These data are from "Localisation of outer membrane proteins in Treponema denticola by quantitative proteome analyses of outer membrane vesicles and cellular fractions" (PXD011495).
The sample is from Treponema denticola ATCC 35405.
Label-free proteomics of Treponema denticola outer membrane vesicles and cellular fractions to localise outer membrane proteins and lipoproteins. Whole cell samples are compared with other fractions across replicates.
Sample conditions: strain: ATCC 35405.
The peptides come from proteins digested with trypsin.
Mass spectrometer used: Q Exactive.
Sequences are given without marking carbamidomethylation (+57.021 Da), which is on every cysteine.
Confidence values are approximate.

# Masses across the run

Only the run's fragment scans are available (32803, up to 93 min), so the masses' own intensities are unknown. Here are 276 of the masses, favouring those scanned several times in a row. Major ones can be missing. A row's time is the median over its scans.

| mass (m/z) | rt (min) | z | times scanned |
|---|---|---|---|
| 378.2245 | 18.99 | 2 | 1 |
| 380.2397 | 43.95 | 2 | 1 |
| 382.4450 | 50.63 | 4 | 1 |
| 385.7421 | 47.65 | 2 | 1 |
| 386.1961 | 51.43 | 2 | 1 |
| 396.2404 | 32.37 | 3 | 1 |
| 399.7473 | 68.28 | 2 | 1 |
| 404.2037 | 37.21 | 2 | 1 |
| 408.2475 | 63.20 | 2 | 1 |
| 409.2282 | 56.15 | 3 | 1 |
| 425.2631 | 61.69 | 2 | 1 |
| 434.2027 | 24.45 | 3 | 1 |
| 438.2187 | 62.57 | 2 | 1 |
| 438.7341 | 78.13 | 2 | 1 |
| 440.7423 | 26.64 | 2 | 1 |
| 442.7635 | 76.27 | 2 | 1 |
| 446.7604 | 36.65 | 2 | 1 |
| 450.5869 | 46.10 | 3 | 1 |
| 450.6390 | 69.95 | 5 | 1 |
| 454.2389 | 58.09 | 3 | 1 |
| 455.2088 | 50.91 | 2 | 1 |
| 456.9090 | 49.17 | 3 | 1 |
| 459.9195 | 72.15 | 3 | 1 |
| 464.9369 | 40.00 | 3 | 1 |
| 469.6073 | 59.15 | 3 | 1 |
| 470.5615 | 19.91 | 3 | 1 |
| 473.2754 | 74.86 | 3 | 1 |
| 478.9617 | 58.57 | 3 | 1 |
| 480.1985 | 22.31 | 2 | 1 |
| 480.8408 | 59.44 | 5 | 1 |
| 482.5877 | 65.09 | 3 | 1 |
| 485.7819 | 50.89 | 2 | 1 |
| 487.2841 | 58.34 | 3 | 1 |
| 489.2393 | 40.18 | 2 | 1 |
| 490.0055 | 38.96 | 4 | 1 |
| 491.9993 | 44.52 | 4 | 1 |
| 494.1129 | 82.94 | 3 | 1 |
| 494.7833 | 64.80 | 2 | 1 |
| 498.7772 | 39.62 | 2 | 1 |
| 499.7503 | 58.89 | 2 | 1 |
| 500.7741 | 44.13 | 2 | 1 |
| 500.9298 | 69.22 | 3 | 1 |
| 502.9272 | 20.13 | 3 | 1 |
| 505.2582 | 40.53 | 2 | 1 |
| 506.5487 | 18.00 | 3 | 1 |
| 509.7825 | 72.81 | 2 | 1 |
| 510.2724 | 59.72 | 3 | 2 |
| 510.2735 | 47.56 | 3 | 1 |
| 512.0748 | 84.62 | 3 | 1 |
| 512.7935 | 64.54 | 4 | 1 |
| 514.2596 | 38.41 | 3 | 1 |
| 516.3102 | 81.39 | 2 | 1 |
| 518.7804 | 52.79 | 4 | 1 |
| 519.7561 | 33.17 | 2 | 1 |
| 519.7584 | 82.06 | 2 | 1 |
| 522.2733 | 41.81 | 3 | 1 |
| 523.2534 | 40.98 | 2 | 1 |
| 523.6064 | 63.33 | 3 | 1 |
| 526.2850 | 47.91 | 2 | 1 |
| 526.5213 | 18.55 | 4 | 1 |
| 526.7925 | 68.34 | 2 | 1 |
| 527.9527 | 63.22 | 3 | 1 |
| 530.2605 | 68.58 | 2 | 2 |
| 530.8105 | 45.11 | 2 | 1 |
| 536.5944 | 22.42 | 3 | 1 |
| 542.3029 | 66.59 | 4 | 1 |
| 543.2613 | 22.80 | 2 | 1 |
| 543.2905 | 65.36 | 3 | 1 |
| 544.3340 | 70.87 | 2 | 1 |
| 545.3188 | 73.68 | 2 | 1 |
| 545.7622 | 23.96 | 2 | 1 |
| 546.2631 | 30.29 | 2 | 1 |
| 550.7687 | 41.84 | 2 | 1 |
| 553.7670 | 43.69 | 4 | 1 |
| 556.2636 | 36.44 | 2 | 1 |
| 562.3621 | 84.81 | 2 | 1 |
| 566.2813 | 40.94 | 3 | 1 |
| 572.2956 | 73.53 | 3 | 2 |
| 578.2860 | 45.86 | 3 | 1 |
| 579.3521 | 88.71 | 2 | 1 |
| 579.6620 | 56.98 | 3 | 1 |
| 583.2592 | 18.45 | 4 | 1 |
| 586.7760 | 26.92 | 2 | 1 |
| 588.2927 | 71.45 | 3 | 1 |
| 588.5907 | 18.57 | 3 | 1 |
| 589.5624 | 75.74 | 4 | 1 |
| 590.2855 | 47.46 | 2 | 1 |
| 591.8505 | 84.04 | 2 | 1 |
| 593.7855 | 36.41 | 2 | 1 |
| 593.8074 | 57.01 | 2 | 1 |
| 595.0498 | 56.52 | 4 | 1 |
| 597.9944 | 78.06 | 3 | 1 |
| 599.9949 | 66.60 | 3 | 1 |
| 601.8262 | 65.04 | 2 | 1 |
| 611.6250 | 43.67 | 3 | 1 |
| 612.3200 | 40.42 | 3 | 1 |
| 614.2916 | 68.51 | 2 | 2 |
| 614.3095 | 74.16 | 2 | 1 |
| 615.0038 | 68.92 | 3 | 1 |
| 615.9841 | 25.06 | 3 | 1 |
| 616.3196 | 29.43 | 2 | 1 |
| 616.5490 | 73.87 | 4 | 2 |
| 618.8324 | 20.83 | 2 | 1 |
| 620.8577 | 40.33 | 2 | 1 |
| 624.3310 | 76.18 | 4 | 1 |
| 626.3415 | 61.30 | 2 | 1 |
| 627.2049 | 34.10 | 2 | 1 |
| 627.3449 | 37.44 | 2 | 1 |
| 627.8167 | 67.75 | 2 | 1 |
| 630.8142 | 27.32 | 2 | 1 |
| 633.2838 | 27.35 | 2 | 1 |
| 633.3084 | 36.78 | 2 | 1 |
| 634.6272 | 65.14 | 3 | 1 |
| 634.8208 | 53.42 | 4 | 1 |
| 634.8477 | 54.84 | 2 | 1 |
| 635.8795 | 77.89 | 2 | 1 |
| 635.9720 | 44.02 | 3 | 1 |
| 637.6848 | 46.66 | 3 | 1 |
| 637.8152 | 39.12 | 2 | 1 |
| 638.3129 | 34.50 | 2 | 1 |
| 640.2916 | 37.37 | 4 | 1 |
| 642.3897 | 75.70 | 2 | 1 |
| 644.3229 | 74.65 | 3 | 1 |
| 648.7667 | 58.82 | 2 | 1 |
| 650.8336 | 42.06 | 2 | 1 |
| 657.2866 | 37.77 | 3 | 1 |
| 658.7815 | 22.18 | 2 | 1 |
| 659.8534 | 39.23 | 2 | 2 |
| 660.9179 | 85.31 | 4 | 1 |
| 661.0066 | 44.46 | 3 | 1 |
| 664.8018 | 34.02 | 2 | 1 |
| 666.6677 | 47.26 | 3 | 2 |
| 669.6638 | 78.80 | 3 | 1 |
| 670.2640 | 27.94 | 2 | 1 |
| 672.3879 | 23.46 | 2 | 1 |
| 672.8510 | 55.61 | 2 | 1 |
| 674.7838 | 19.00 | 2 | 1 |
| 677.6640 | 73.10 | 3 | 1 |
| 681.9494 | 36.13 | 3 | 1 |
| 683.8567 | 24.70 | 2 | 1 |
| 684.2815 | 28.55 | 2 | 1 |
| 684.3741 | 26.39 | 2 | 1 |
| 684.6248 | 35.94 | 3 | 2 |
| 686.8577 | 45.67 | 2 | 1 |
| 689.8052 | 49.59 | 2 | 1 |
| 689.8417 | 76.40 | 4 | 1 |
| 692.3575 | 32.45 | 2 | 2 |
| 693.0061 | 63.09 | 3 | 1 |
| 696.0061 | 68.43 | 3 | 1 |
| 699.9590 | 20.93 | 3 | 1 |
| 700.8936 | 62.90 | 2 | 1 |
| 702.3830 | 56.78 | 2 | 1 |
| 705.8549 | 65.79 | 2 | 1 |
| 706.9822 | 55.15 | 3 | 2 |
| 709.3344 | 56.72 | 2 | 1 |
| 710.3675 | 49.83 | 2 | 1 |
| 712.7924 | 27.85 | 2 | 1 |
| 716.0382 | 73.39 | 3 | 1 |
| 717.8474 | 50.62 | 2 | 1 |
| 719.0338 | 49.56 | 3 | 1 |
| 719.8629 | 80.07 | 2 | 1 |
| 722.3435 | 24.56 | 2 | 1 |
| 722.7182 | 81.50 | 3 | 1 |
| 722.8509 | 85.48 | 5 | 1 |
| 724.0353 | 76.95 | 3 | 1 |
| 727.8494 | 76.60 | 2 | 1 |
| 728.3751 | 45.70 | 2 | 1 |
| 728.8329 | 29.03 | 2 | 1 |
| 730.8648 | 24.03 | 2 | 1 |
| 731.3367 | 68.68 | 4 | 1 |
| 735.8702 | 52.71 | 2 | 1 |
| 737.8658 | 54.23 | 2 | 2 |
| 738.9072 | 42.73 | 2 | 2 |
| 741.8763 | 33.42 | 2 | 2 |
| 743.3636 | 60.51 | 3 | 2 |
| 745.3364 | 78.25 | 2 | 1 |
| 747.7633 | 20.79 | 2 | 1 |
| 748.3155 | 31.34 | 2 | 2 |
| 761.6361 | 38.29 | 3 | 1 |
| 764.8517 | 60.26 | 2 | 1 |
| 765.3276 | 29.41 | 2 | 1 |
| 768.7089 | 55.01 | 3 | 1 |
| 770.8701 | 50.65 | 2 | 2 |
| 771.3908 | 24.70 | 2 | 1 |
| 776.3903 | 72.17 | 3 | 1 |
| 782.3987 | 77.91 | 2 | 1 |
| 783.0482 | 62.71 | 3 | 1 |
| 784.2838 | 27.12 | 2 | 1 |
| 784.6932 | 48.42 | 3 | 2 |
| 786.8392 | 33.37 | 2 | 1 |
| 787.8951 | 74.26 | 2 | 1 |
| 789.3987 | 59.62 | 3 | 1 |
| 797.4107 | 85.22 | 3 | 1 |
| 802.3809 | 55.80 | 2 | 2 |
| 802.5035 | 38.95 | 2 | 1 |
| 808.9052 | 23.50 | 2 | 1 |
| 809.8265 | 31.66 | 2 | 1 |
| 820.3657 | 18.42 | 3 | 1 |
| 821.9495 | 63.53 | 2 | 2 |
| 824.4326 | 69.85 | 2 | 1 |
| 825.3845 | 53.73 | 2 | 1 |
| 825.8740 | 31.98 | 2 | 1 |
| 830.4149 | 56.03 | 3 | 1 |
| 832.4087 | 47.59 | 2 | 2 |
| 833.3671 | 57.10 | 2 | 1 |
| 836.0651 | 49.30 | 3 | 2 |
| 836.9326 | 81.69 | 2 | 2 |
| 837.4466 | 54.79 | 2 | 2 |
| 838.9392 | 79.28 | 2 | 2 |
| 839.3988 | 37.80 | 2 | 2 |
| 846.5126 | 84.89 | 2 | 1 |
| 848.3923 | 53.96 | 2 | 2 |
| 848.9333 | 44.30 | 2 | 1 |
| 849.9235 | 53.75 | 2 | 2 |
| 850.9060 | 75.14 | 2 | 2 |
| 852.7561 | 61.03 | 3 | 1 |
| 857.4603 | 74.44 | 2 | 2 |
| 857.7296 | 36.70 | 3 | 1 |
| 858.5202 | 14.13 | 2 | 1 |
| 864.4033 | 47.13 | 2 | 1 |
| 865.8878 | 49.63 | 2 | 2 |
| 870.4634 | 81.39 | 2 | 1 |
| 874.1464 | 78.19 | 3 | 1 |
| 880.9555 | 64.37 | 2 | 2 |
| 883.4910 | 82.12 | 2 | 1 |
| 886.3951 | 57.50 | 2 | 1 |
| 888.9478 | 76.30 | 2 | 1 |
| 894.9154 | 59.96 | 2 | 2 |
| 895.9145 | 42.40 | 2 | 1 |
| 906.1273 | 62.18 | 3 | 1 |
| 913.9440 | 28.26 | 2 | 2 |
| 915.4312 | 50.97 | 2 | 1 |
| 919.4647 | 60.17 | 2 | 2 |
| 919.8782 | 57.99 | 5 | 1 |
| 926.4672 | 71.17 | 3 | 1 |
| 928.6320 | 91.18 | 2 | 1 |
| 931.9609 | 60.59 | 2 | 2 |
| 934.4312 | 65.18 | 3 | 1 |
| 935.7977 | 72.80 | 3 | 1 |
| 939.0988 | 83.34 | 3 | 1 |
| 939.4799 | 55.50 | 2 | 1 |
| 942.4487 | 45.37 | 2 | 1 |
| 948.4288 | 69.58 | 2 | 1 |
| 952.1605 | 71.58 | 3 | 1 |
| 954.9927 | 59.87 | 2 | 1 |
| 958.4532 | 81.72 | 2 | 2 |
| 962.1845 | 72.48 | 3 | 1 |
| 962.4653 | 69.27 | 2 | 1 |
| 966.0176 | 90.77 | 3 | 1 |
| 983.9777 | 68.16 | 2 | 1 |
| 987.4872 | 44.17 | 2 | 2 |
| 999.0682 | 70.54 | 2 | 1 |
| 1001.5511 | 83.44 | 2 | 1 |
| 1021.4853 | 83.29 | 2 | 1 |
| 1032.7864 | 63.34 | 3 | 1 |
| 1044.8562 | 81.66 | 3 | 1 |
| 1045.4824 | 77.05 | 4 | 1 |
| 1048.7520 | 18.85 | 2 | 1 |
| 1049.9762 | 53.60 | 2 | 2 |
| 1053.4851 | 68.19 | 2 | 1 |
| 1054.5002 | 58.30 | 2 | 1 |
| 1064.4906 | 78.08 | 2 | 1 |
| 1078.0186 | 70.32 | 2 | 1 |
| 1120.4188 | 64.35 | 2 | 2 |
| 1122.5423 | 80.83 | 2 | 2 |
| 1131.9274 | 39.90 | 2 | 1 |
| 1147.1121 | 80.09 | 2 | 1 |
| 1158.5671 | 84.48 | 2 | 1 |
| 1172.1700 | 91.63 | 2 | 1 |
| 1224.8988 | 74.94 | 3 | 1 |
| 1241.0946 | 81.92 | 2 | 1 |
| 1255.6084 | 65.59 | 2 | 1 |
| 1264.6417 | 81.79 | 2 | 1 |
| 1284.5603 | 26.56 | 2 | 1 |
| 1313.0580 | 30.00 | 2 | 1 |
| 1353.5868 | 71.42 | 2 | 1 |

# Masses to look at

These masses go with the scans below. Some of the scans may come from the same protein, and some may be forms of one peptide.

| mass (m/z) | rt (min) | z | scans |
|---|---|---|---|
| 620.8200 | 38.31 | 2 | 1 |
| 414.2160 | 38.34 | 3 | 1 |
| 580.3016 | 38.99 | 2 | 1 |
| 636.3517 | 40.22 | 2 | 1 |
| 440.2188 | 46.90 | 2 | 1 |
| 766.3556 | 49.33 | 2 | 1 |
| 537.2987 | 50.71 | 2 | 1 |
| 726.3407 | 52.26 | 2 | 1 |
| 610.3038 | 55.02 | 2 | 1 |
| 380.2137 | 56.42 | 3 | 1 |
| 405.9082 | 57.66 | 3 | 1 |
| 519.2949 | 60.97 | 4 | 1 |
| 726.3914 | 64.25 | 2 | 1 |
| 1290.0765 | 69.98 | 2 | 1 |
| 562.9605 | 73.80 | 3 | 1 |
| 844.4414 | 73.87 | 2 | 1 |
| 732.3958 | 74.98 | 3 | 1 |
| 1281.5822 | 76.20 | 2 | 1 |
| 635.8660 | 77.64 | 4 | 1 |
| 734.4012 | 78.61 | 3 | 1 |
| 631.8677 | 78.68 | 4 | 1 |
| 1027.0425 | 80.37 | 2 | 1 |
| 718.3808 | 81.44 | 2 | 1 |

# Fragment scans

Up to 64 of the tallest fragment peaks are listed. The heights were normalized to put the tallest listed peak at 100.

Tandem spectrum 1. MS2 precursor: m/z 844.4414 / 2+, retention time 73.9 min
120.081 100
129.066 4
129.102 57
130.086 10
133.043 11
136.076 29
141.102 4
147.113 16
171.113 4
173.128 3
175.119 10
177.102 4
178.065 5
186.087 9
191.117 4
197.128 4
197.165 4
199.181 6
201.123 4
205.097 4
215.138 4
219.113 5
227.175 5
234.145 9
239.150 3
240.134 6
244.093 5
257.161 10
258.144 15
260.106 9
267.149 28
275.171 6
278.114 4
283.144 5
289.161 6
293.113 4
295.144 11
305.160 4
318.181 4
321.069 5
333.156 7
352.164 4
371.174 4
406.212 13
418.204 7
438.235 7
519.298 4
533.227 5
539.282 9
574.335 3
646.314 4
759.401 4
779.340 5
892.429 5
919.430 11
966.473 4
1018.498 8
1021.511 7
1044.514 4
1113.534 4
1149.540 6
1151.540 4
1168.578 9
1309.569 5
Identified fragments: [(120.081, "imm F"), (129.102, "y1-H2O"), (130.086, "y1-NH3"), (147.113, "y1"), (186.087, "internal GAG"), (244.093, "internal GGE"), (257.161, "y2-H2O"), (258.144, "y2-NH3"), (275.171, "y2"), (318.181, "internal GFI"), (333.156, "internal GAGF"), (352.164, "internal GFF"), (406.212, "y3"), (519.298, "y4"), (574.335, "b6"), (892.429, "y8-NH3"), (966.473, "y9"), (1021.511, "b11"), (1113.534, "y10"), (1168.578, "b12")]
Ranking:
  KLGAGFFGGEGFIMQK with an M+1 precursor | 0.90
Protein: TIGR00266 family protein (TDE_0845, Q73PF4)

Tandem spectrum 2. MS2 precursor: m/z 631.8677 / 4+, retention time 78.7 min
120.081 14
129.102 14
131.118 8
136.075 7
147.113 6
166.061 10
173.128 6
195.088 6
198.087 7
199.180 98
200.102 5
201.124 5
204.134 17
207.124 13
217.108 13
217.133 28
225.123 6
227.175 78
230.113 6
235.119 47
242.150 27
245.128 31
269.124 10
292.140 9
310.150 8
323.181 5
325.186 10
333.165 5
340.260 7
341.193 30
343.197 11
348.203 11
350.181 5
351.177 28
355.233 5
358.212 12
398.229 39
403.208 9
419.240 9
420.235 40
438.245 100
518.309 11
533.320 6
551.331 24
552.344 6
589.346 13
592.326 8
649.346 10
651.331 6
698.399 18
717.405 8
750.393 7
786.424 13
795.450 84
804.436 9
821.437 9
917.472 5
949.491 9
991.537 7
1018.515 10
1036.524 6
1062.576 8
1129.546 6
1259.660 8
Identified fragments: [(120.081, "imm F"), (129.102, "y1-H2O"), (147.113, "y1"), (173.128, "internal SL-CO"), (195.088, "internal HG"), (199.180, "a2"), (200.102, "internal AQ"), (201.124, "internal SL"), (204.134, "y2"), (207.124, "internal PH-CO"), (217.133, "internal PF-CO"), (227.175, "b2"), (230.113, "internal QT"), (235.119, "internal PH"), (242.150, "internal IQ"), (245.128, "internal PF"), (292.140, "internal PHG"), (323.181, "y3-H2O"), (325.186, "internal IQT-H2O"), (340.260, "b3"), (341.193, "y3"), (343.197, "internal IQT"), (348.203, "internal PIH"), (355.233, "internal IIQ"), (358.212, "internal IPF"), (398.229, "y7++"), (419.240, "internal PIHA"), (420.235, "y4-H2O"), (438.245, "y4"), (518.309, "internal PIHAV"), (551.331, "y5"), (552.344, "b5-NH3"), (589.346, "internal PIHAVA"), (592.326, "internal PFLPH"), (649.346, "internal PFLPHG"), (698.399, "y6"), (795.450, "y7")]
Ranking:
  IIIQTMPIHAVAQSLIPFLPHGK | 0.90
Protein: TIGR00266 family protein (TDE_0845, Q73PF4)

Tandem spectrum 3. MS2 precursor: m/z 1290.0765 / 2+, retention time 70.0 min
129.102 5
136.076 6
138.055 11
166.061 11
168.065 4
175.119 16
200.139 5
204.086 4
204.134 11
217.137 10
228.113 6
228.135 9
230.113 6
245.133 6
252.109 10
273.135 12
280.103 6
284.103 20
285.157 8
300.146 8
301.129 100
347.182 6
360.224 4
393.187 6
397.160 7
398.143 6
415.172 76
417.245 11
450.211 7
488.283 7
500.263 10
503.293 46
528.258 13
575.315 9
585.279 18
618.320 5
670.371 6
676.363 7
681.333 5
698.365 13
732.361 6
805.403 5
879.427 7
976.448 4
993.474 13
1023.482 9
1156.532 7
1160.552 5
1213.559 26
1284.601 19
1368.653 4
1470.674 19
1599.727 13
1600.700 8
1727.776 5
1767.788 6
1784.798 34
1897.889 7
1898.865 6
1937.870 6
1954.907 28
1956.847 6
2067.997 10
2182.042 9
Identified fragments: [(129.102, "y1-H2O"), (204.134, "y2"), (217.137, "a2"), (245.133, "b2"), (360.224, "y4"), (417.245, "y5"), (488.283, "y6"), (575.315, "y7"), (676.363, "y8"), (805.403, "y9"), (1023.482, "y11")]
Ranking:
  MITQSGGMAWM[+15.9949]SSGISMETSAGGVGK with an M+2 precursor | 0.55
  MITQSGGM[+15.9949]AWMSSGISMETSAGGVGK with an M+2 precursor | 0.30
The site of the modification is ambiguous.
Protein: TIGR00266 family protein (TDE_0845, Q73PF4)

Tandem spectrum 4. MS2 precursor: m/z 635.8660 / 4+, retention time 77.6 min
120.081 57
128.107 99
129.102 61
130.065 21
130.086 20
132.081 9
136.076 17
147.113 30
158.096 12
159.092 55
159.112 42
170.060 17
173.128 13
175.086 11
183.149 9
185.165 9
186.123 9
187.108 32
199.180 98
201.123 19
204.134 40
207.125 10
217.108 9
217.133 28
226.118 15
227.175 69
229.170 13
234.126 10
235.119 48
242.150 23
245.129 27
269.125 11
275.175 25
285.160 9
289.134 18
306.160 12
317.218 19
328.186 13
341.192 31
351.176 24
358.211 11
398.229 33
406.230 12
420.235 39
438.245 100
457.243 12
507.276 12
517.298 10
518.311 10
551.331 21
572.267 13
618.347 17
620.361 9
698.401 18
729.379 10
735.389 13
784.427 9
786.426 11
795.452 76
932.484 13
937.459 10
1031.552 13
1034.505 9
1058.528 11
Against scan 2, this peptide measures about 15.99 Da heavier. The peaks in common include that scan's y1, y2, y3, y4, y5, y6, y7 and y7++.
Identified fragments: [(120.081, "imm F"), (129.102, "y1-H2O"), (130.086, "y1-NH3"), (147.113, "y1"), (186.123, "y2-H2O"), (187.108, "y2-NH3"), (199.180, "a2"), (204.134, "y2"), (227.175, "b2"), (242.150, "internal AVA"), (341.192, "y3"), (358.211, "internal IPF"), (398.229, "y7++"), (420.235, "y4-H2O"), (438.245, "y4"), (518.311, "internal PIHAV"), (551.331, "y5"), (698.401, "y6"), (795.452, "y7")]
Ranking:
  IIIQTM[+15.9949]PIHAVAQSLIPFLPHGK | 0.90
Protein: TIGR00266 family protein (TDE_0845, Q73PF4)

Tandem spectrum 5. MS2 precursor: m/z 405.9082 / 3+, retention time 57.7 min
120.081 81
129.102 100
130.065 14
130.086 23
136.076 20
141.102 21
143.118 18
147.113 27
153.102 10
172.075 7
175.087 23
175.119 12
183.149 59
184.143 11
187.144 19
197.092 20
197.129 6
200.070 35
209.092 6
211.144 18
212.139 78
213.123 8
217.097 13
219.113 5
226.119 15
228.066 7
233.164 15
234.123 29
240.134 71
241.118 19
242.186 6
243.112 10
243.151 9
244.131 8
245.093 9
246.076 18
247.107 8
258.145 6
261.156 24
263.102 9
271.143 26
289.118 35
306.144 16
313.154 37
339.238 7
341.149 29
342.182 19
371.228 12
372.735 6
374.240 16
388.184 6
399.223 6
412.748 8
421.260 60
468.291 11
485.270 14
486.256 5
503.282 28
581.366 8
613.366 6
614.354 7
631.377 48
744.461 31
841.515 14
Identified fragments: [(120.081, "imm F"), (129.102, "y1-H2O"), (130.086, "y1-NH3"), (147.113, "y1"), (234.123, "a2"), (244.131, "y2-NH3"), (245.093, "b2-NH3"), (261.156, "y2"), (339.238, "internal PLK"), (371.228, "internal LKE"), (372.735, "y6++"), (374.240, "y3"), (412.748, "y7-NH3++"), (421.260, "y7++"), (485.270, "y4-H2O"), (486.256, "y4-NH3"), (503.282, "y4"), (581.366, "internal PLKEL"), (613.366, "y5-H2O"), (614.354, "y5-NH3"), (631.377, "y5"), (744.461, "y6"), (841.515, "y7")]
Ranking:
  NFLPLKELNK | 0.99
Protein: Protein HflK (TDE_1332, Q73N24)

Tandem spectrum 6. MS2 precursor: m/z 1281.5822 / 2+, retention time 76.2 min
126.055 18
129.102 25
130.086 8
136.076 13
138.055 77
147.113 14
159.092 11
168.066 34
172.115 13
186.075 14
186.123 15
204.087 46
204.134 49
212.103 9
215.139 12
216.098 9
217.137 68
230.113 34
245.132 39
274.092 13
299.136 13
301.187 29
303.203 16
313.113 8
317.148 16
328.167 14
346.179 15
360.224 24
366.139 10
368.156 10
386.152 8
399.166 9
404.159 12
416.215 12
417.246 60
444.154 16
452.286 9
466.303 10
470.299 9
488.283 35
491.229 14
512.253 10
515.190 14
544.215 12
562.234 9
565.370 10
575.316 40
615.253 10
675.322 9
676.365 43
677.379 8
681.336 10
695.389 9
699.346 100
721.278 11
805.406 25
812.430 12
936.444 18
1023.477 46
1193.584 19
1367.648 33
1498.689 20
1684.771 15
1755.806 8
Identified fragments: [(129.102, "y1-H2O"), (130.086, "y1-NH3"), (147.113, "y1"), (159.092, "imm W"), (186.123, "y2-H2O"), (204.134, "y2"), (212.103, "internal TQ-H2O"), (215.139, "internal IT"), (216.098, "internal QS"), (217.137, "a2"), (230.113, "internal TQ"), (245.132, "b2"), (299.136, "internal TQS-H2O"), (303.203, "y3"), (317.148, "internal TQS"), (328.167, "b3-H2O"), (346.179, "b3"), (360.224, "y4"), (417.246, "y5"), (488.283, "y6"), (575.316, "y7"), (676.365, "y8"), (805.406, "y9"), (936.444, "y10"), (1023.477, "y11"), (1193.584, "y13"), (1367.648, "y15"), (1498.689, "y16"), (1684.771, "y17"), (1755.806, "y18")]
Ranking:
  MITQSGGMAWMSSGISMETSAGGVGK with an M+1 precursor | 0.99
Protein: TIGR00266 family protein (TDE_0845, Q73PF4)

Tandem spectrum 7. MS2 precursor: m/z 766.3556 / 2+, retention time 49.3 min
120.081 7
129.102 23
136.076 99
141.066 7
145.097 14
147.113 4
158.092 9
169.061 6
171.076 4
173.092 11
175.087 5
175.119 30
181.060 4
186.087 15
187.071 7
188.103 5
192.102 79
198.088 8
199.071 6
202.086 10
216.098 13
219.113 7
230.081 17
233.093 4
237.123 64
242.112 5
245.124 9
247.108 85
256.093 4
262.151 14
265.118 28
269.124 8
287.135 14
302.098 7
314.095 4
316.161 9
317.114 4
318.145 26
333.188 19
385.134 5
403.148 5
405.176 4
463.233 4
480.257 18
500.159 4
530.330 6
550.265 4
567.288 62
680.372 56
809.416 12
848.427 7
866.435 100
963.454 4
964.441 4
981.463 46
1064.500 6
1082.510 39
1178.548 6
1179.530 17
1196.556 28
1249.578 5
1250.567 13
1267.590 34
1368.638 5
Identified fragments: [(120.081, "imm F"), (136.076, "imm Y"), (145.097, "internal TA-CO"), (158.092, "y1-NH3"), (169.061, "internal GE-H2O"), (173.092, "internal TA"), (175.119, "y1"), (186.087, "internal AN"), (187.071, "internal GE"), (188.103, "internal NT-CO"), (198.088, "internal NT-H2O"), (216.098, "internal NT"), (219.113, "internal FA"), (237.123, "a2"), (245.124, "y2-NH3"), (247.108, "b2-H2O"), (262.151, "y2"), (265.118, "b2"), (269.124, "internal TAN-H2O"), (287.135, "internal TAN"), (302.098, "internal DGE"), (316.161, "y3-NH3"), (318.145, "b3-H2O"), (333.188, "y3"), (403.148, "internal TDGE"), (463.233, "y4-NH3"), (480.257, "y4"), (550.265, "y5-NH3"), (567.288, "y5"), (680.372, "y6"), (809.416, "y7"), (848.427, "y8-H2O"), (866.435, "y8"), (963.454, "y9-H2O"), (964.441, "y9-NH3"), (981.463, "y9"), (1064.500, "y10-H2O"), (1082.510, "y10"), (1178.548, "y11-H2O"), (1179.530, "y11-NH3"), (1196.556, "y11"), (1249.578, "y12-H2O"), (1250.567, "y12-NH3"), (1267.590, "y12"), (1368.638, "y13")]
Ranking:
  YTANTDGEISFASR | 0.99
Protein: TIGR00266 family protein (TDE_0845, Q73PF4)

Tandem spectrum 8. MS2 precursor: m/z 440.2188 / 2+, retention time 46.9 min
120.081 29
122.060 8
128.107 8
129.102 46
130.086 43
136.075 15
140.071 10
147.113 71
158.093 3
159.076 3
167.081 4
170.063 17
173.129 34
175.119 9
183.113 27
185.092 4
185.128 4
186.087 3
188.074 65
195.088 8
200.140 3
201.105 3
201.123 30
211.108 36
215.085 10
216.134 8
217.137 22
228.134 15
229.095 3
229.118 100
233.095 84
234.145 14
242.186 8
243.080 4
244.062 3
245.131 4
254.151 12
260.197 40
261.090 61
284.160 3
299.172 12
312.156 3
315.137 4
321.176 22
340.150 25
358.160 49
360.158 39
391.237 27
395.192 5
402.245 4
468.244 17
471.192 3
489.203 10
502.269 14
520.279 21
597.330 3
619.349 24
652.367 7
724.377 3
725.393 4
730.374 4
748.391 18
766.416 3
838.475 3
Identified fragments: [(129.102, "y1-H2O"), (130.086, "y1-NH3"), (147.113, "y1"), (233.095, "a2"), (242.186, "y2-H2O"), (243.080, "b2-H2O"), (260.197, "y2"), (261.090, "b2"), (340.150, "internal EVE-H2O"), (358.160, "internal EVE"), (360.158, "b3"), (391.237, "y3"), (471.192, "b4-H2O"), (489.203, "b4"), (502.269, "y4-H2O"), (520.279, "y4"), (619.349, "y5"), (730.374, "y6-H2O"), (748.391, "y6")]
Ranking:
  MEVEMIK | 0.99
Protein: TIGR00266 family protein (TDE_0845, Q73PF4)

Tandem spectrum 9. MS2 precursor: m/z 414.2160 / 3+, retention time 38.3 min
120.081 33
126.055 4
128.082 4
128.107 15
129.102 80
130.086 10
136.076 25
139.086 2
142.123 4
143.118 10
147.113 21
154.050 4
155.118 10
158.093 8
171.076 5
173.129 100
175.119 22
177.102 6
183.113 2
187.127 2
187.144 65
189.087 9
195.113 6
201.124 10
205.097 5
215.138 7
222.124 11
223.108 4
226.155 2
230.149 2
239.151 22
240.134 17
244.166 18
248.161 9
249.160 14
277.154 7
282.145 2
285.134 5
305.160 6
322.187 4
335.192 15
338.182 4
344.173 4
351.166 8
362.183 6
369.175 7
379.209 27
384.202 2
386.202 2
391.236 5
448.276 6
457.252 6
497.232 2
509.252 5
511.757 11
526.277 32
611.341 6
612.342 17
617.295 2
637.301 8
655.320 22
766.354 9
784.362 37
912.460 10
Identified fragments: [(120.081, "imm F"), (158.093, "y1-NH3"), (173.129, "a2"), (175.119, "y1"), (177.102, "internal FG-CO"), (183.113, "b2-H2O"), (201.124, "b2"), (205.097, "internal FG"), (305.160, "y2-NH3"), (322.187, "y2"), (362.183, "y3-NH3"), (379.209, "y3"), (386.202, "internal QKE"), (509.252, "y4-NH3"), (511.757, "y8-H2O++"), (526.277, "y4"), (655.320, "y5"), (766.354, "y6-H2O"), (784.362, "y6"), (912.460, "y7")]
Ranking:
  TVQKEEFGFR | 0.99
Protein: Protein HflK (TDE_1332, Q73N24)

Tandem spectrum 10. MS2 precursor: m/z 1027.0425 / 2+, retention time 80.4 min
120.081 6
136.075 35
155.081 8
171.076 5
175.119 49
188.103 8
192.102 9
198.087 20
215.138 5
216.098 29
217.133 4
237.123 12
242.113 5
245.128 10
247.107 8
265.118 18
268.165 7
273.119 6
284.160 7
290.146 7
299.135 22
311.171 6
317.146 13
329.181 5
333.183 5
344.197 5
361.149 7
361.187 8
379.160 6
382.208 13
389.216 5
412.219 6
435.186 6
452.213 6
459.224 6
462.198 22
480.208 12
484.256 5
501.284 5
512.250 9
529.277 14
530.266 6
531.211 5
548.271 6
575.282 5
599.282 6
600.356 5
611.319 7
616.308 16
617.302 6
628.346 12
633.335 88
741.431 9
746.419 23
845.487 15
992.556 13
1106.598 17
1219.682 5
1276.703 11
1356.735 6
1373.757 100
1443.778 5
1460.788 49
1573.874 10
Identified fragments: [(120.081, "imm F"), (136.075, "imm Y"), (155.081, "internal PG"), (175.119, "y1"), (188.103, "internal TN-CO"), (198.087, "internal TN-H2O"), (215.138, "internal TL"), (216.098, "internal TN"), (217.133, "internal PF-CO"), (237.123, "a2"), (242.113, "internal SPG"), (245.128, "internal PF"), (247.107, "b2-H2O"), (265.118, "b2"), (268.165, "internal PGL"), (273.119, "y2-NH3"), (290.146, "y2"), (299.135, "internal TNT-H2O"), (311.171, "internal NTL-H2O"), (317.146, "internal TNT"), (329.181, "internal NTL"), (344.197, "internal PFV"), (361.149, "b3-H2O"), (361.187, "internal NFV"), (379.160, "b3"), (382.208, "internal PGLN"), (389.216, "y3"), (452.213, "a4"), (459.224, "internal PFVD"), (462.198, "b4-H2O"), (480.208, "b4"), (529.277, "internal PGLNF"), (575.282, "b5-H2O"), (616.308, "y5-NH3"), (628.346, "internal PGLNFV"), (633.335, "y5"), (746.419, "y6"), (845.487, "y7"), (992.556, "y8"), (1106.598, "y9"), (1219.682, "y10"), (1276.703, "y11"), (1356.735, "y12-NH3"), (1373.757, "y12"), (1460.788, "y13"), (1573.874, "y14")]
Ranking:
  YTNTLSPGLNFVIPFVDR | 0.99
Protein: Protein HflK (TDE_1332, Q73N24)

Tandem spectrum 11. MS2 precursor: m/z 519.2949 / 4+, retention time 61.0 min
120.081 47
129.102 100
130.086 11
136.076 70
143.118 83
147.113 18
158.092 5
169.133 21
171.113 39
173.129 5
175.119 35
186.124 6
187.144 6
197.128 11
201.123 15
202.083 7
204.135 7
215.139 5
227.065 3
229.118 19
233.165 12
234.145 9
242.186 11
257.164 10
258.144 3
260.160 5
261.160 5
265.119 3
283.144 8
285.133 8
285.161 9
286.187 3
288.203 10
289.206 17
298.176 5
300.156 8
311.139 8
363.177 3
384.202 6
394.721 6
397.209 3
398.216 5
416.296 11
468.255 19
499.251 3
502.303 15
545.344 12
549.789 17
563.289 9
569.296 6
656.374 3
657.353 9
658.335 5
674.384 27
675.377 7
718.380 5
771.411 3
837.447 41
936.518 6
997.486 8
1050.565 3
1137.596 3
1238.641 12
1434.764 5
Identified fragments: [(136.076, "imm Y"), (143.118, "a2"), (158.092, "y1-NH3"), (169.133, "internal PV-CO"), (171.113, "b2"), (173.129, "internal VT-CO"), (175.119, "y1"), (197.128, "internal PV"), (201.123, "internal VT"), (202.083, "internal SN"), (229.118, "internal VE"), (242.186, "a3"), (286.187, "y2-NH3"), (298.176, "internal PVT"), (300.156, "internal AVE"), (416.296, "y3"), (499.251, "internal PVTSN"), (545.344, "y4"), (569.296, "y9++"), (656.374, "y5-H2O"), (657.353, "y5-NH3"), (674.384, "y5"), (837.447, "y6"), (936.518, "y7"), (1050.565, "y8"), (1137.596, "y9"), (1238.641, "y10"), (1434.764, "y12")]
Ranking:
  VAVELKPVTSNVYEELKR | 0.99
Protein: Transglutaminase-like domain-containing protein (TDE_1826, Q73LN6)

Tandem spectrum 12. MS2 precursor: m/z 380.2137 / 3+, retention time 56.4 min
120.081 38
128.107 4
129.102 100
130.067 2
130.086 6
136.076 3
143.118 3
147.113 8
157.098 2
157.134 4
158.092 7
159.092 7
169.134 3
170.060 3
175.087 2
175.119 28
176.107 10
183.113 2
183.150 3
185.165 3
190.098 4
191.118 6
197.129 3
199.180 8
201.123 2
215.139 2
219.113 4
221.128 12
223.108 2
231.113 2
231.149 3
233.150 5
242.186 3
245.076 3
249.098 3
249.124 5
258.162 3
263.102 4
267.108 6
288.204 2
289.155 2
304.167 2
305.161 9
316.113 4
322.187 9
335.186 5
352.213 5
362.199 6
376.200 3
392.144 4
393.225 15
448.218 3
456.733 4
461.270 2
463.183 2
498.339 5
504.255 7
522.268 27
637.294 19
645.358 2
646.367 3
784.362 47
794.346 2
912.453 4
Identified fragments: [(120.081, "imm F"), (158.092, "y1-NH3"), (169.134, "b3-H2O++"), (175.119, "y1"), (191.118, "internal AF-CO"), (199.180, "a2"), (219.113, "internal AF"), (242.186, "internal IK"), (245.076, "internal DE"), (263.102, "internal FD"), (305.161, "y2-NH3"), (316.113, "internal DEA"), (322.187, "y2"), (376.200, "y3-NH3"), (392.144, "internal FDE"), (393.225, "y3"), (448.218, "y7-NH3++"), (456.733, "y7++"), (463.183, "internal FDEA"), (504.255, "y4-H2O"), (522.268, "y4"), (637.294, "y5"), (784.362, "y6"), (912.453, "y7")]
Ranking:
  IIKFDEAFR | 0.99
Protein: Permease, putative (TDE_2283, Q73KD5)

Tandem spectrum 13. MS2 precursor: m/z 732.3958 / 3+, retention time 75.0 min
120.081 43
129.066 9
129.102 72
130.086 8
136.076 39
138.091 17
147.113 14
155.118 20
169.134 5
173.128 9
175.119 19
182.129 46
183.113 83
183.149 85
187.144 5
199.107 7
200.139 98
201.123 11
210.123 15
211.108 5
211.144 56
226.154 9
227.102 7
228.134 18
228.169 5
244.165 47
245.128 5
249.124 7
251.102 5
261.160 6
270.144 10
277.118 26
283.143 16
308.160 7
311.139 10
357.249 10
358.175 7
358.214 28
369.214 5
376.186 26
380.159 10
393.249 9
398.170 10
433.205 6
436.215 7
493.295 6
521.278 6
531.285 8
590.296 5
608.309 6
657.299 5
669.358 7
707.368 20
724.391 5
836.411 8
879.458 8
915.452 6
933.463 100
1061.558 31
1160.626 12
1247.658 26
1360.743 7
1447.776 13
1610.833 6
Identified fragments: [(120.081, "imm F"), (136.076, "imm Y"), (173.128, "internal SL-CO"), (175.119, "y1"), (183.113, "internal SL-H2O"), (183.149, "internal PI-CO"), (199.107, "internal PE-CO"), (200.139, "a2"), (201.123, "internal SL"), (210.123, "b2-H2O"), (211.108, "b2-NH3"), (211.144, "internal PI"), (226.154, "internal KP"), (227.102, "internal PE"), (228.134, "b2"), (228.169, "internal VK"), (251.102, "internal YS"), (261.160, "internal IF"), (283.143, "internal FY-CO"), (308.160, "b3-NH3"), (311.139, "internal FY"), (358.214, "internal PIF"), (380.159, "internal FYS-H2O"), (398.170, "internal FYS"), (436.215, "y4"), (521.278, "internal PIFY"), (531.285, "y10++"), (608.309, "internal PIFYS"), (707.368, "y7"), (724.391, "y14++"), (836.411, "y8"), (879.458, "y16++"), (915.452, "y9-H2O"), (933.463, "y9"), (1061.558, "y10"), (1160.626, "y11"), (1247.658, "y12"), (1360.743, "y13"), (1447.776, "y14"), (1610.833, "y15")]
Ranking:
  QVPIFYSLSVKPESALSSSR | 0.99
Protein: Transglutaminase-like domain-containing protein (TDE_1826, Q73LN6)

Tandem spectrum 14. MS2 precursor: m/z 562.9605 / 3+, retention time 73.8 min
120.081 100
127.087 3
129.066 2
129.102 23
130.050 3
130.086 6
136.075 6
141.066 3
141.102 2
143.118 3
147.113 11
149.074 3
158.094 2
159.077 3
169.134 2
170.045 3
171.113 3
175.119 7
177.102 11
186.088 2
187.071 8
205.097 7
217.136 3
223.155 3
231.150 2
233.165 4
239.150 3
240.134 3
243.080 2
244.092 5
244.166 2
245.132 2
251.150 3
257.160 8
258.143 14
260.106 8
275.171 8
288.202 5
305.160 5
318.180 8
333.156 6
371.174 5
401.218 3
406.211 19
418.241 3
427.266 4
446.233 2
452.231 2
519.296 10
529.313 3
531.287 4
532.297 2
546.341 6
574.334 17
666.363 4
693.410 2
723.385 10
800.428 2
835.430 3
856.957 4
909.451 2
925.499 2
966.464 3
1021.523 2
Identified fragments: [(120.081, "imm F"), (129.066, "internal GA"), (129.102, "y1-H2O"), (130.086, "y1-NH3"), (141.102, "b3-H2O++"), (143.118, "internal LG-CO"), (147.113, "y1"), (159.077, "internal GE-CO"), (171.113, "internal LG"), (177.102, "internal GF-CO"), (186.088, "internal GAG"), (187.071, "internal GE"), (205.097, "internal GF"), (217.136, "internal IM-CO"), (244.092, "internal GGE"), (245.132, "internal IM"), (257.160, "y2-H2O"), (258.143, "y2-NH3"), (260.106, "internal MQ"), (275.171, "y2"), (318.180, "internal GFI"), (333.156, "internal GAGF"), (406.211, "y3"), (427.266, "b5"), (519.296, "y4"), (546.341, "a6"), (574.334, "b6"), (666.363, "y5"), (723.385, "y6"), (909.451, "y8"), (966.464, "y9")]
Ranking:
  KLGAGFFGGEGFIMQK | 0.99
Protein: TIGR00266 family protein (TDE_0845, Q73PF4)

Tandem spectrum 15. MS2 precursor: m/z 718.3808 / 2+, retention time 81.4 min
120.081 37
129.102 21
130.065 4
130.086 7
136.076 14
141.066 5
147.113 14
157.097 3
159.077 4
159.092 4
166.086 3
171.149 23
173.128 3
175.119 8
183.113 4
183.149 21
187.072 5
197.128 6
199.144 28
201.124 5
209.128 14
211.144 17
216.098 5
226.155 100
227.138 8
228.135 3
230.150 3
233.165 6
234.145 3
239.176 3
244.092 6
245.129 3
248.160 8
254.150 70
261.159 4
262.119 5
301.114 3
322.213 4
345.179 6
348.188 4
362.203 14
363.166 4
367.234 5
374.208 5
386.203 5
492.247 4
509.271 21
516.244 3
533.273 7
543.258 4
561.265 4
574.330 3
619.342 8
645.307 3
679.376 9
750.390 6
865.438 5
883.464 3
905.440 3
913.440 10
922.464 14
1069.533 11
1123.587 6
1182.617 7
Identified fragments: [(120.081, "imm F"), (129.102, "y1-H2O"), (130.086, "y1-NH3"), (141.066, "b1"), (147.113, "y1"), (159.077, "internal GE-CO"), (187.072, "internal GE"), (216.098, "internal NT"), (226.155, "a2"), (230.150, "y2-H2O"), (233.165, "internal LF-CO"), (244.092, "internal GGE"), (248.160, "y2"), (254.150, "b2"), (261.159, "internal LF"), (262.119, "internal FN"), (301.114, "internal GGEG"), (345.179, "y3-NH3"), (362.203, "y3"), (363.166, "internal FNT"), (367.234, "b3"), (492.247, "y4-NH3"), (509.271, "y4"), (679.376, "y6"), (865.438, "y8"), (905.440, "y9-NH3"), (922.464, "y9"), (1069.533, "y10"), (1182.617, "y11")]
Ranking:
  [+26.0157]-NILFGGEGLFNTK | 0.90
Protein: TIGR00266 family protein (TDE_0845, Q73PF4)

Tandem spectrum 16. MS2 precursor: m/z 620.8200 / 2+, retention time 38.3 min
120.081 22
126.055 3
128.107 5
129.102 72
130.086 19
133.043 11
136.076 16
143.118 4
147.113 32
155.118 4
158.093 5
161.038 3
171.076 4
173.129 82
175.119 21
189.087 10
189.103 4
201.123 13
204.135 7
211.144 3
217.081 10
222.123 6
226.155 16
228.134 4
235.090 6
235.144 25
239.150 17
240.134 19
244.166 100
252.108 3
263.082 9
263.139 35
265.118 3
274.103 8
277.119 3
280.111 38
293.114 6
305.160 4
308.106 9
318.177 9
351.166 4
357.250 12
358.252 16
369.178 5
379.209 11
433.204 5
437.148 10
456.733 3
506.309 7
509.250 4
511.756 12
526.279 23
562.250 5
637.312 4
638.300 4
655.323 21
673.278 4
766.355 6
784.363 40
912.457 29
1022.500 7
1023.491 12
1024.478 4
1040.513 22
Same neutral mass as scan 9, at another charge and at about the same time. Recurring here: that scan's b2, y1, y3, y4, y5, y6 and y7.
Identified fragments: [(120.081, "imm F"), (158.093, "y1-NH3"), (173.129, "a2"), (175.119, "y1"), (201.123, "b2"), (305.160, "y2-NH3"), (379.209, "y3"), (456.733, "y7++"), (509.250, "y4-NH3"), (511.756, "y8-H2O++"), (526.279, "y4"), (637.312, "y5-H2O"), (638.300, "y5-NH3"), (655.323, "y5"), (766.355, "y6-H2O"), (784.363, "y6"), (912.457, "y7"), (1022.500, "y8-H2O"), (1023.491, "y8-NH3"), (1040.513, "y8")]
Ranking:
  TVQKEEFGFR | 0.99
Protein: Protein HflK (TDE_1332, Q73N24)
Likely also present: CFELQEDNGK/2 at m/z 620.27, with y1 147.113, y2 204.135, b2 308.106, y3 318.177, y4 433.204, b3 437.148, y5 562.250

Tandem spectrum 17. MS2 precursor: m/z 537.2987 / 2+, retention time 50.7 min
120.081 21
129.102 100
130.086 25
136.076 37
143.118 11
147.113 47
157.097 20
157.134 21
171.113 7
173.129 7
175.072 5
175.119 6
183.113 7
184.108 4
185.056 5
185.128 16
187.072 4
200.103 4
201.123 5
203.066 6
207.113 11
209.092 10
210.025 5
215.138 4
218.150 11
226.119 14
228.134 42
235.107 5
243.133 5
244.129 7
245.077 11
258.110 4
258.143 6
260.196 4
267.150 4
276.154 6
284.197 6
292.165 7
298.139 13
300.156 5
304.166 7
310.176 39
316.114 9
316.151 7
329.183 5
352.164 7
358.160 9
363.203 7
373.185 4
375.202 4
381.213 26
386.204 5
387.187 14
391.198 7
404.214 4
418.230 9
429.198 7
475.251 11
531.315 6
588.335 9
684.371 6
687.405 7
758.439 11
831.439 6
Identified fragments: [(129.102, "y1-H2O"), (130.086, "y1-NH3"), (147.113, "y1"), (175.072, "a2"), (185.056, "b2-H2O"), (203.066, "b2"), (258.143, "y2-H2O"), (276.154, "y2"), (284.197, "internal IAV"), (298.139, "b3-H2O"), (316.151, "b3"), (386.204, "y3-H2O"), (387.187, "b4"), (404.214, "y3"), (475.251, "y4"), (588.335, "y5"), (687.405, "y6"), (758.439, "y7")]
Ranking:
  DSIAVLAQEK | 0.90
Protein: Protein HflK (TDE_1332, Q73N24)

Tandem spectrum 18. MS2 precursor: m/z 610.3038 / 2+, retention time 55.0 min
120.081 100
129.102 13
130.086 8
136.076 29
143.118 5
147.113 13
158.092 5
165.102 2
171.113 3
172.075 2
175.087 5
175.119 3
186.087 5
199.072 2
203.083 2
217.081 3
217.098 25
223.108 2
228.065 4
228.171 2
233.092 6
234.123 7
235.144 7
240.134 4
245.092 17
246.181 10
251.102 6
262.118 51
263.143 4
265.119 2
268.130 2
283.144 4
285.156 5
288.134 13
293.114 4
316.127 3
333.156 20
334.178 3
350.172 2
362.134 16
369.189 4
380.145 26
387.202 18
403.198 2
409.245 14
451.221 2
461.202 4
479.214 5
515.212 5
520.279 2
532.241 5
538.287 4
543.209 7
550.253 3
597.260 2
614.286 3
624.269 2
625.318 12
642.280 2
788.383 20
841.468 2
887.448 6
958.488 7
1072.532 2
Identified fragments: [(120.081, "imm F"), (129.102, "y1-H2O"), (130.086, "y1-NH3"), (136.076, "imm Y"), (143.118, "internal AV-CO"), (147.113, "y1"), (158.092, "internal NA-CO"), (171.113, "internal AV"), (186.087, "internal NA"), (199.072, "internal SE-H2O"), (217.081, "internal SE"), (223.108, "internal YS-CO"), (228.171, "y2-H2O"), (233.092, "internal YS-H2O"), (234.123, "a2"), (245.092, "b2-NH3"), (246.181, "y2"), (251.102, "internal YS"), (262.118, "b2"), (265.119, "internal EY-CO"), (285.156, "internal NAV"), (293.114, "internal EY"), (316.127, "b3-NH3"), (333.156, "b3"), (334.178, "internal AVY"), (350.172, "internal VYS"), (362.134, "internal YSE-H2O"), (380.145, "internal YSE"), (409.245, "y3"), (479.214, "internal VYSE"), (520.279, "y4-H2O"), (538.287, "y4"), (543.209, "internal YSEY"), (625.318, "y5"), (788.383, "y6"), (887.448, "y7"), (958.488, "y8"), (1072.532, "y9")]
Ranking:
  FNAVYSEYVK | 0.99
Protein: Protein HflK (TDE_1332, Q73N24)

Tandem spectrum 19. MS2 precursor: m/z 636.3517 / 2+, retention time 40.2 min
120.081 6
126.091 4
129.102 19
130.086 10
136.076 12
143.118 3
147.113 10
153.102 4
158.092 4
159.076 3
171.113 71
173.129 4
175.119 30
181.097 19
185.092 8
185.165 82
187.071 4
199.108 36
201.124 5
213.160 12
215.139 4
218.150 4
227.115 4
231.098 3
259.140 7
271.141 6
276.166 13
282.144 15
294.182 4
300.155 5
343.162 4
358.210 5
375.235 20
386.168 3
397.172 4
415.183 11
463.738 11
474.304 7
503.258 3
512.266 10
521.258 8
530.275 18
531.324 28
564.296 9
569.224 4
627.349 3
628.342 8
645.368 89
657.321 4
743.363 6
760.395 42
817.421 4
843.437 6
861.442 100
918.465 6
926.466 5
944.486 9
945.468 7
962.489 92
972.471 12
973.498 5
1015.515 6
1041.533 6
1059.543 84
Identified fragments: [(158.092, "y1-NH3"), (171.113, "internal PT-CO"), (173.129, "internal VT-CO"), (175.119, "y1"), (181.097, "internal PT-H2O"), (185.165, "a2"), (199.108, "internal PT"), (201.124, "internal VT"), (213.160, "b2"), (259.140, "y2-NH3"), (271.141, "internal NGV"), (276.166, "y2"), (282.144, "internal PTT-H2O"), (300.155, "internal PTT"), (358.210, "y3-NH3"), (375.235, "y3"), (386.168, "internal DNGV"), (415.183, "internal PTTD"), (474.304, "y4"), (530.275, "y10++"), (531.324, "y5"), (627.349, "precursor-H2O++"), (628.342, "y6-NH3"), (645.368, "y6"), (743.363, "y7-NH3"), (760.395, "y7"), (843.437, "y8-H2O"), (861.442, "y8"), (944.486, "y9-H2O"), (945.468, "y9-NH3"), (962.489, "y9"), (1041.533, "y10-H2O"), (1059.543, "y10")]
Ranking:
  VIPTTDNGVVTR | 0.99
Protein: Protein HflK (TDE_1332, Q73N24)

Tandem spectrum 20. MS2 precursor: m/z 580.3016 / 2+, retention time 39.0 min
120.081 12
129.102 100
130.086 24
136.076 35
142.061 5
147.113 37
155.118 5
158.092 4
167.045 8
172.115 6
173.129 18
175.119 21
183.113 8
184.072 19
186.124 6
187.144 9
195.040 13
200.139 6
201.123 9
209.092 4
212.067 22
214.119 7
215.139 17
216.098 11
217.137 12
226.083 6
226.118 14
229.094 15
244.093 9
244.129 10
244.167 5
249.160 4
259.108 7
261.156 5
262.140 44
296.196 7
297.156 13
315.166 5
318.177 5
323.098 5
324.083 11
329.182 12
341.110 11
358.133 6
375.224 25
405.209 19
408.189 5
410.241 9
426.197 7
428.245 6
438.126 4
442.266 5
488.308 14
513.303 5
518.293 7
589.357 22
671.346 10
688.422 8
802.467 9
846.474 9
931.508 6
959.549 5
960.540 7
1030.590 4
Identified fragments: [(129.102, "y1-H2O"), (130.086, "y1-NH3"), (147.113, "y1"), (212.067, "b2-NH3"), (229.094, "b2"), (244.129, "y2-H2O"), (262.140, "y2"), (297.156, "internal NVT-H2O"), (315.166, "internal NVT"), (341.110, "b3-NH3"), (358.133, "b3"), (375.224, "y3"), (488.308, "y4"), (589.357, "y5"), (688.422, "y6"), (802.467, "y7"), (931.508, "y8")]
Ranking:
  NNENVTLIDK | 0.99
Protein: Protein HflK (TDE_1332, Q73N24)
Likely also present: KAITNLISGNK/2 at m/z 579.85, with b2 200.139, y2 261.156, y3 318.177, y4 405.209, y5 518.293, y9 959.549, y10 1030.590

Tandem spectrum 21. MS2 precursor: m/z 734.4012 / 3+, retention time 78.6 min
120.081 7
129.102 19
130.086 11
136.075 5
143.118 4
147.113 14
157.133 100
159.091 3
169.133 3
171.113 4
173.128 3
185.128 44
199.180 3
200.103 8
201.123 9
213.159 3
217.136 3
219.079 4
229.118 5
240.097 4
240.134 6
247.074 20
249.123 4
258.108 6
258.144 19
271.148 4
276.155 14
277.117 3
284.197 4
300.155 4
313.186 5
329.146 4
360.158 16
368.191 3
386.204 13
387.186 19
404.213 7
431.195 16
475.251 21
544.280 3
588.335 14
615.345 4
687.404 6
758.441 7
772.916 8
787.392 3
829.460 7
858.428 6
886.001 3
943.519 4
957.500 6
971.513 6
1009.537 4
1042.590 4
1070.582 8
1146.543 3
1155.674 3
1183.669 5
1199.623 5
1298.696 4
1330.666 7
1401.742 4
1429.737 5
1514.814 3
Against scan 17, this peptide measures about 1127.60 Da heavier. The peaks in common include that scan's y1, y2, y3, y4, y5, y6 and y7. Shifted by that mass: that scan's b2 to 1330.666 (b12 here).
Identified fragments: [(129.102, "y1-H2O"), (130.086, "y1-NH3"), (143.118, "internal AV-CO"), (147.113, "y1"), (157.133, "a2"), (171.113, "internal AV"), (173.128, "internal IS-CO"), (185.128, "b2"), (200.103, "internal AQ"), (201.123, "internal IS"), (213.159, "internal VL"), (219.079, "internal MD-CO"), (229.118, "internal DI"), (240.097, "internal QE-H2O"), (247.074, "internal MD"), (258.108, "internal QE"), (258.144, "y2-H2O"), (276.155, "y2"), (284.197, "internal IAV"), (313.186, "internal LAQ"), (329.146, "internal AQE"), (360.158, "internal IMD"), (386.204, "y3-H2O"), (387.186, "y3-NH3"), (404.213, "y3"), (431.195, "b4"), (475.251, "y4"), (544.280, "b5"), (588.335, "y5"), (615.345, "y11++"), (687.404, "y6"), (758.441, "y7"), (772.916, "y14++"), (829.460, "y15++"), (886.001, "y16++"), (943.519, "y17++"), (1330.666, "b12")]
Ranking:
  AIMDIISLDRDSIAVLAQEK | 0.99
Protein: Protein HflK (TDE_1332, Q73N24)

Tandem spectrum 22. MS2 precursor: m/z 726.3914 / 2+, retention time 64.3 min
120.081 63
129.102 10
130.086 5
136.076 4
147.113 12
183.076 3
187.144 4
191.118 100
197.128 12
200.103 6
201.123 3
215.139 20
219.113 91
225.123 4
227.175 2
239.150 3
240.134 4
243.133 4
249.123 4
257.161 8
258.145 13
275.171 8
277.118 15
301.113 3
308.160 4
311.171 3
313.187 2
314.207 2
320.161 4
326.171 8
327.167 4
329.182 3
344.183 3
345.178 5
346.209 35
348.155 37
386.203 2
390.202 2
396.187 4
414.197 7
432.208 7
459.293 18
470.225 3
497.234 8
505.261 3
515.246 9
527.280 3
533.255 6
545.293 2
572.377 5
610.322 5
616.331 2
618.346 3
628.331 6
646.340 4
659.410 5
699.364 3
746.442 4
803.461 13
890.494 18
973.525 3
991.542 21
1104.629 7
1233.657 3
Identified fragments: [(120.081, "imm F"), (129.102, "y1-H2O"), (130.086, "y1-NH3"), (147.113, "y1"), (187.144, "internal IT-CO"), (191.118, "a2"), (197.128, "internal IT-H2O"), (200.103, "internal AQ"), (201.123, "internal SL"), (215.139, "internal IT"), (219.113, "b2"), (225.123, "internal EI-H2O"), (227.175, "internal LI"), (243.133, "internal EI"), (249.123, "internal FE-CO"), (257.161, "y2-H2O"), (258.145, "y2-NH3"), (275.171, "y2"), (277.118, "internal FE"), (313.187, "internal IAQ"), (314.207, "internal SLI"), (320.161, "a3"), (326.171, "internal EIT-H2O"), (329.182, "y3-NH3"), (344.183, "internal EIT"), (345.178, "internal GSSL"), (346.209, "y3"), (348.155, "b3"), (390.202, "internal FEI"), (459.293, "y4"), (572.377, "y5"), (659.410, "y6"), (746.442, "y7"), (803.461, "y8"), (890.494, "y9"), (973.525, "y10-H2O"), (991.542, "y10"), (1104.629, "y11")]
Ranking:
  AFEITSGSSLIAQK | 0.99
Protein: TIGR00266 family protein (TDE_0845, Q73PF4)

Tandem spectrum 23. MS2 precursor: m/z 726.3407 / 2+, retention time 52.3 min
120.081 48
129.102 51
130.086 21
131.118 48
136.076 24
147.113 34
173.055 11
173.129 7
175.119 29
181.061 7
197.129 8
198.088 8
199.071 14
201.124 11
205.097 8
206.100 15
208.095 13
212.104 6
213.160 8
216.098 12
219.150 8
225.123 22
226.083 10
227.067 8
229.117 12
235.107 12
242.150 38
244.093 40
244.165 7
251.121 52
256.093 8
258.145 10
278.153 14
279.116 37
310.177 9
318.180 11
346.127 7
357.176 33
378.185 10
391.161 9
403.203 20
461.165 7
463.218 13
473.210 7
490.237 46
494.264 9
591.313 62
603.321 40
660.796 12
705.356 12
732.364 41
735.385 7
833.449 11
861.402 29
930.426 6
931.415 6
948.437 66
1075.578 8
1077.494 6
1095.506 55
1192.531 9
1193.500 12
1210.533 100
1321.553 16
Identified fragments: [(120.081, "imm F"), (173.129, "internal LS-CO"), (175.119, "y1"), (201.124, "internal LS"), (216.098, "internal QD-CO"), (225.123, "b2-NH3"), (235.107, "internal FS"), (242.150, "b2"), (244.093, "internal QD"), (258.145, "internal LSG"), (346.127, "internal SEE"), (357.176, "b3"), (391.161, "internal QDF"), (403.203, "y4"), (473.210, "y5-NH3"), (490.237, "y5"), (603.321, "y6"), (660.796, "y12-H2O++"), (732.364, "y7"), (861.402, "y8"), (930.426, "y9-H2O"), (931.415, "y9-NH3"), (948.437, "y9"), (1077.494, "y10-H2O"), (1095.506, "y10"), (1192.531, "y11-H2O"), (1193.500, "y11-NH3"), (1210.533, "y11")]
Ranking:
  IQDFSEELSGGNR | 0.99
Protein: Permease, putative (TDE_2283, Q73KD5)
Likely also present: MFVEIKNPPSYK/2 at m/z 726.88, with y1 147.113, b2 279.116, y2 310.177, b3 378.185, y4 494.264, y5 591.313, y6 705.356, y7 833.449, y9 1075.578

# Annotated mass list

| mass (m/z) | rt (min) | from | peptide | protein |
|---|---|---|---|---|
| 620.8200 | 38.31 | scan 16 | TVQKEEFGFR | Protein HflK (Q73N24) |
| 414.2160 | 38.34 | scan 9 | TVQKEEFGFR | Protein HflK (Q73N24) |
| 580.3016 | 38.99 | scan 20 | NNENVTLIDK | Protein HflK (Q73N24) |
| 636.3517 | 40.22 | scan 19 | VIPTTDNGVVTR | Protein HflK (Q73N24) |
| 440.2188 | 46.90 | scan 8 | MEVEMIK | TIGR00266 family protein (Q73PF4) |
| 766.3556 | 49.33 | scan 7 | YTANTDGEISFASR | TIGR00266 family protein (Q73PF4) |
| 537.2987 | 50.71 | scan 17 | DSIAVLAQEK | Protein HflK (Q73N24) |
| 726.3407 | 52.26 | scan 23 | IQDFSEELSGGNR | Permease, putative (Q73KD5) |
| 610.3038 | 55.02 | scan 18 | FNAVYSEYVK | Protein HflK (Q73N24) |
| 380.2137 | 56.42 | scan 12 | IIKFDEAFR | Permease, putative (Q73KD5) |
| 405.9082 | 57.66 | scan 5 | NFLPLKELNK | Protein HflK (Q73N24) |
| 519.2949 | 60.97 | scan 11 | VAVELKPVTSNVYEELKR | Transglutaminase-like domain-containing protein (Q73LN6) |
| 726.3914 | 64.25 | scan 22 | AFEITSGSSLIAQK | TIGR00266 family protein (Q73PF4) |
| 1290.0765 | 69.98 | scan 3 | MITQSGGMAWM[+15.9949]SSGISMETSAGGVGK with an M+2 precursor (site uncertain) | TIGR00266 family protein (Q73PF4) |
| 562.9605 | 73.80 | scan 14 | KLGAGFFGGEGFIMQK | TIGR00266 family protein (Q73PF4) |
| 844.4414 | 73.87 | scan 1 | KLGAGFFGGEGFIMQK with an M+1 precursor | TIGR00266 family protein (Q73PF4) |
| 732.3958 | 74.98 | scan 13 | QVPIFYSLSVKPESALSSSR | Transglutaminase-like domain-containing protein (Q73LN6) |
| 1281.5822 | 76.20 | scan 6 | MITQSGGMAWMSSGISMETSAGGVGK with an M+1 precursor | TIGR00266 family protein (Q73PF4) |
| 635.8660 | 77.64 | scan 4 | IIIQTM[+15.9949]PIHAVAQSLIPFLPHGK | TIGR00266 family protein (Q73PF4) |
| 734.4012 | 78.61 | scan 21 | AIMDIISLDRDSIAVLAQEK | Protein HflK (Q73N24) |
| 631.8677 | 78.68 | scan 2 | IIIQTMPIHAVAQSLIPFLPHGK | TIGR00266 family protein (Q73PF4) |
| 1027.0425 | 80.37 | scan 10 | YTNTLSPGLNFVIPFVDR | Protein HflK (Q73N24) |
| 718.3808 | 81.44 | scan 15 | [+26.0157]-NILFGGEGLFNTK | TIGR00266 family protein (Q73PF4) |

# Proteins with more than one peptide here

- Scans 1, 2, 3, 4, 6, 7, 8, 14, 15 and 22: 7 peptides of TIGR00266 family protein (TDE_0845, Q73PF4). These scans cover residues 23-48, 64-77, 84-97, 116-131, 173-179, 183-195 and 202-224 of its 224 residues.
- Scans 5, 9, 10, 16, 17, 18, 19, 20 and 21: 8 peptides of Protein HflK (TDE_1332, Q73N24). These scans cover residues 34-45, 49-66, 74-83, 156-175, 264-273, 293-302 and 306-315 of its 318 residues.
- Scans 11 and 13: 2 peptides of Transglutaminase-like domain-containing protein (TDE_1826, Q73LN6). These scans cover residues 44-61 and 106-125 of its 406 residues.
- Scans 12 and 23: 2 peptides of Permease, putative (TDE_2283, Q73KD5). These scans cover residues 76-84 and 250-262 of its 412 residues.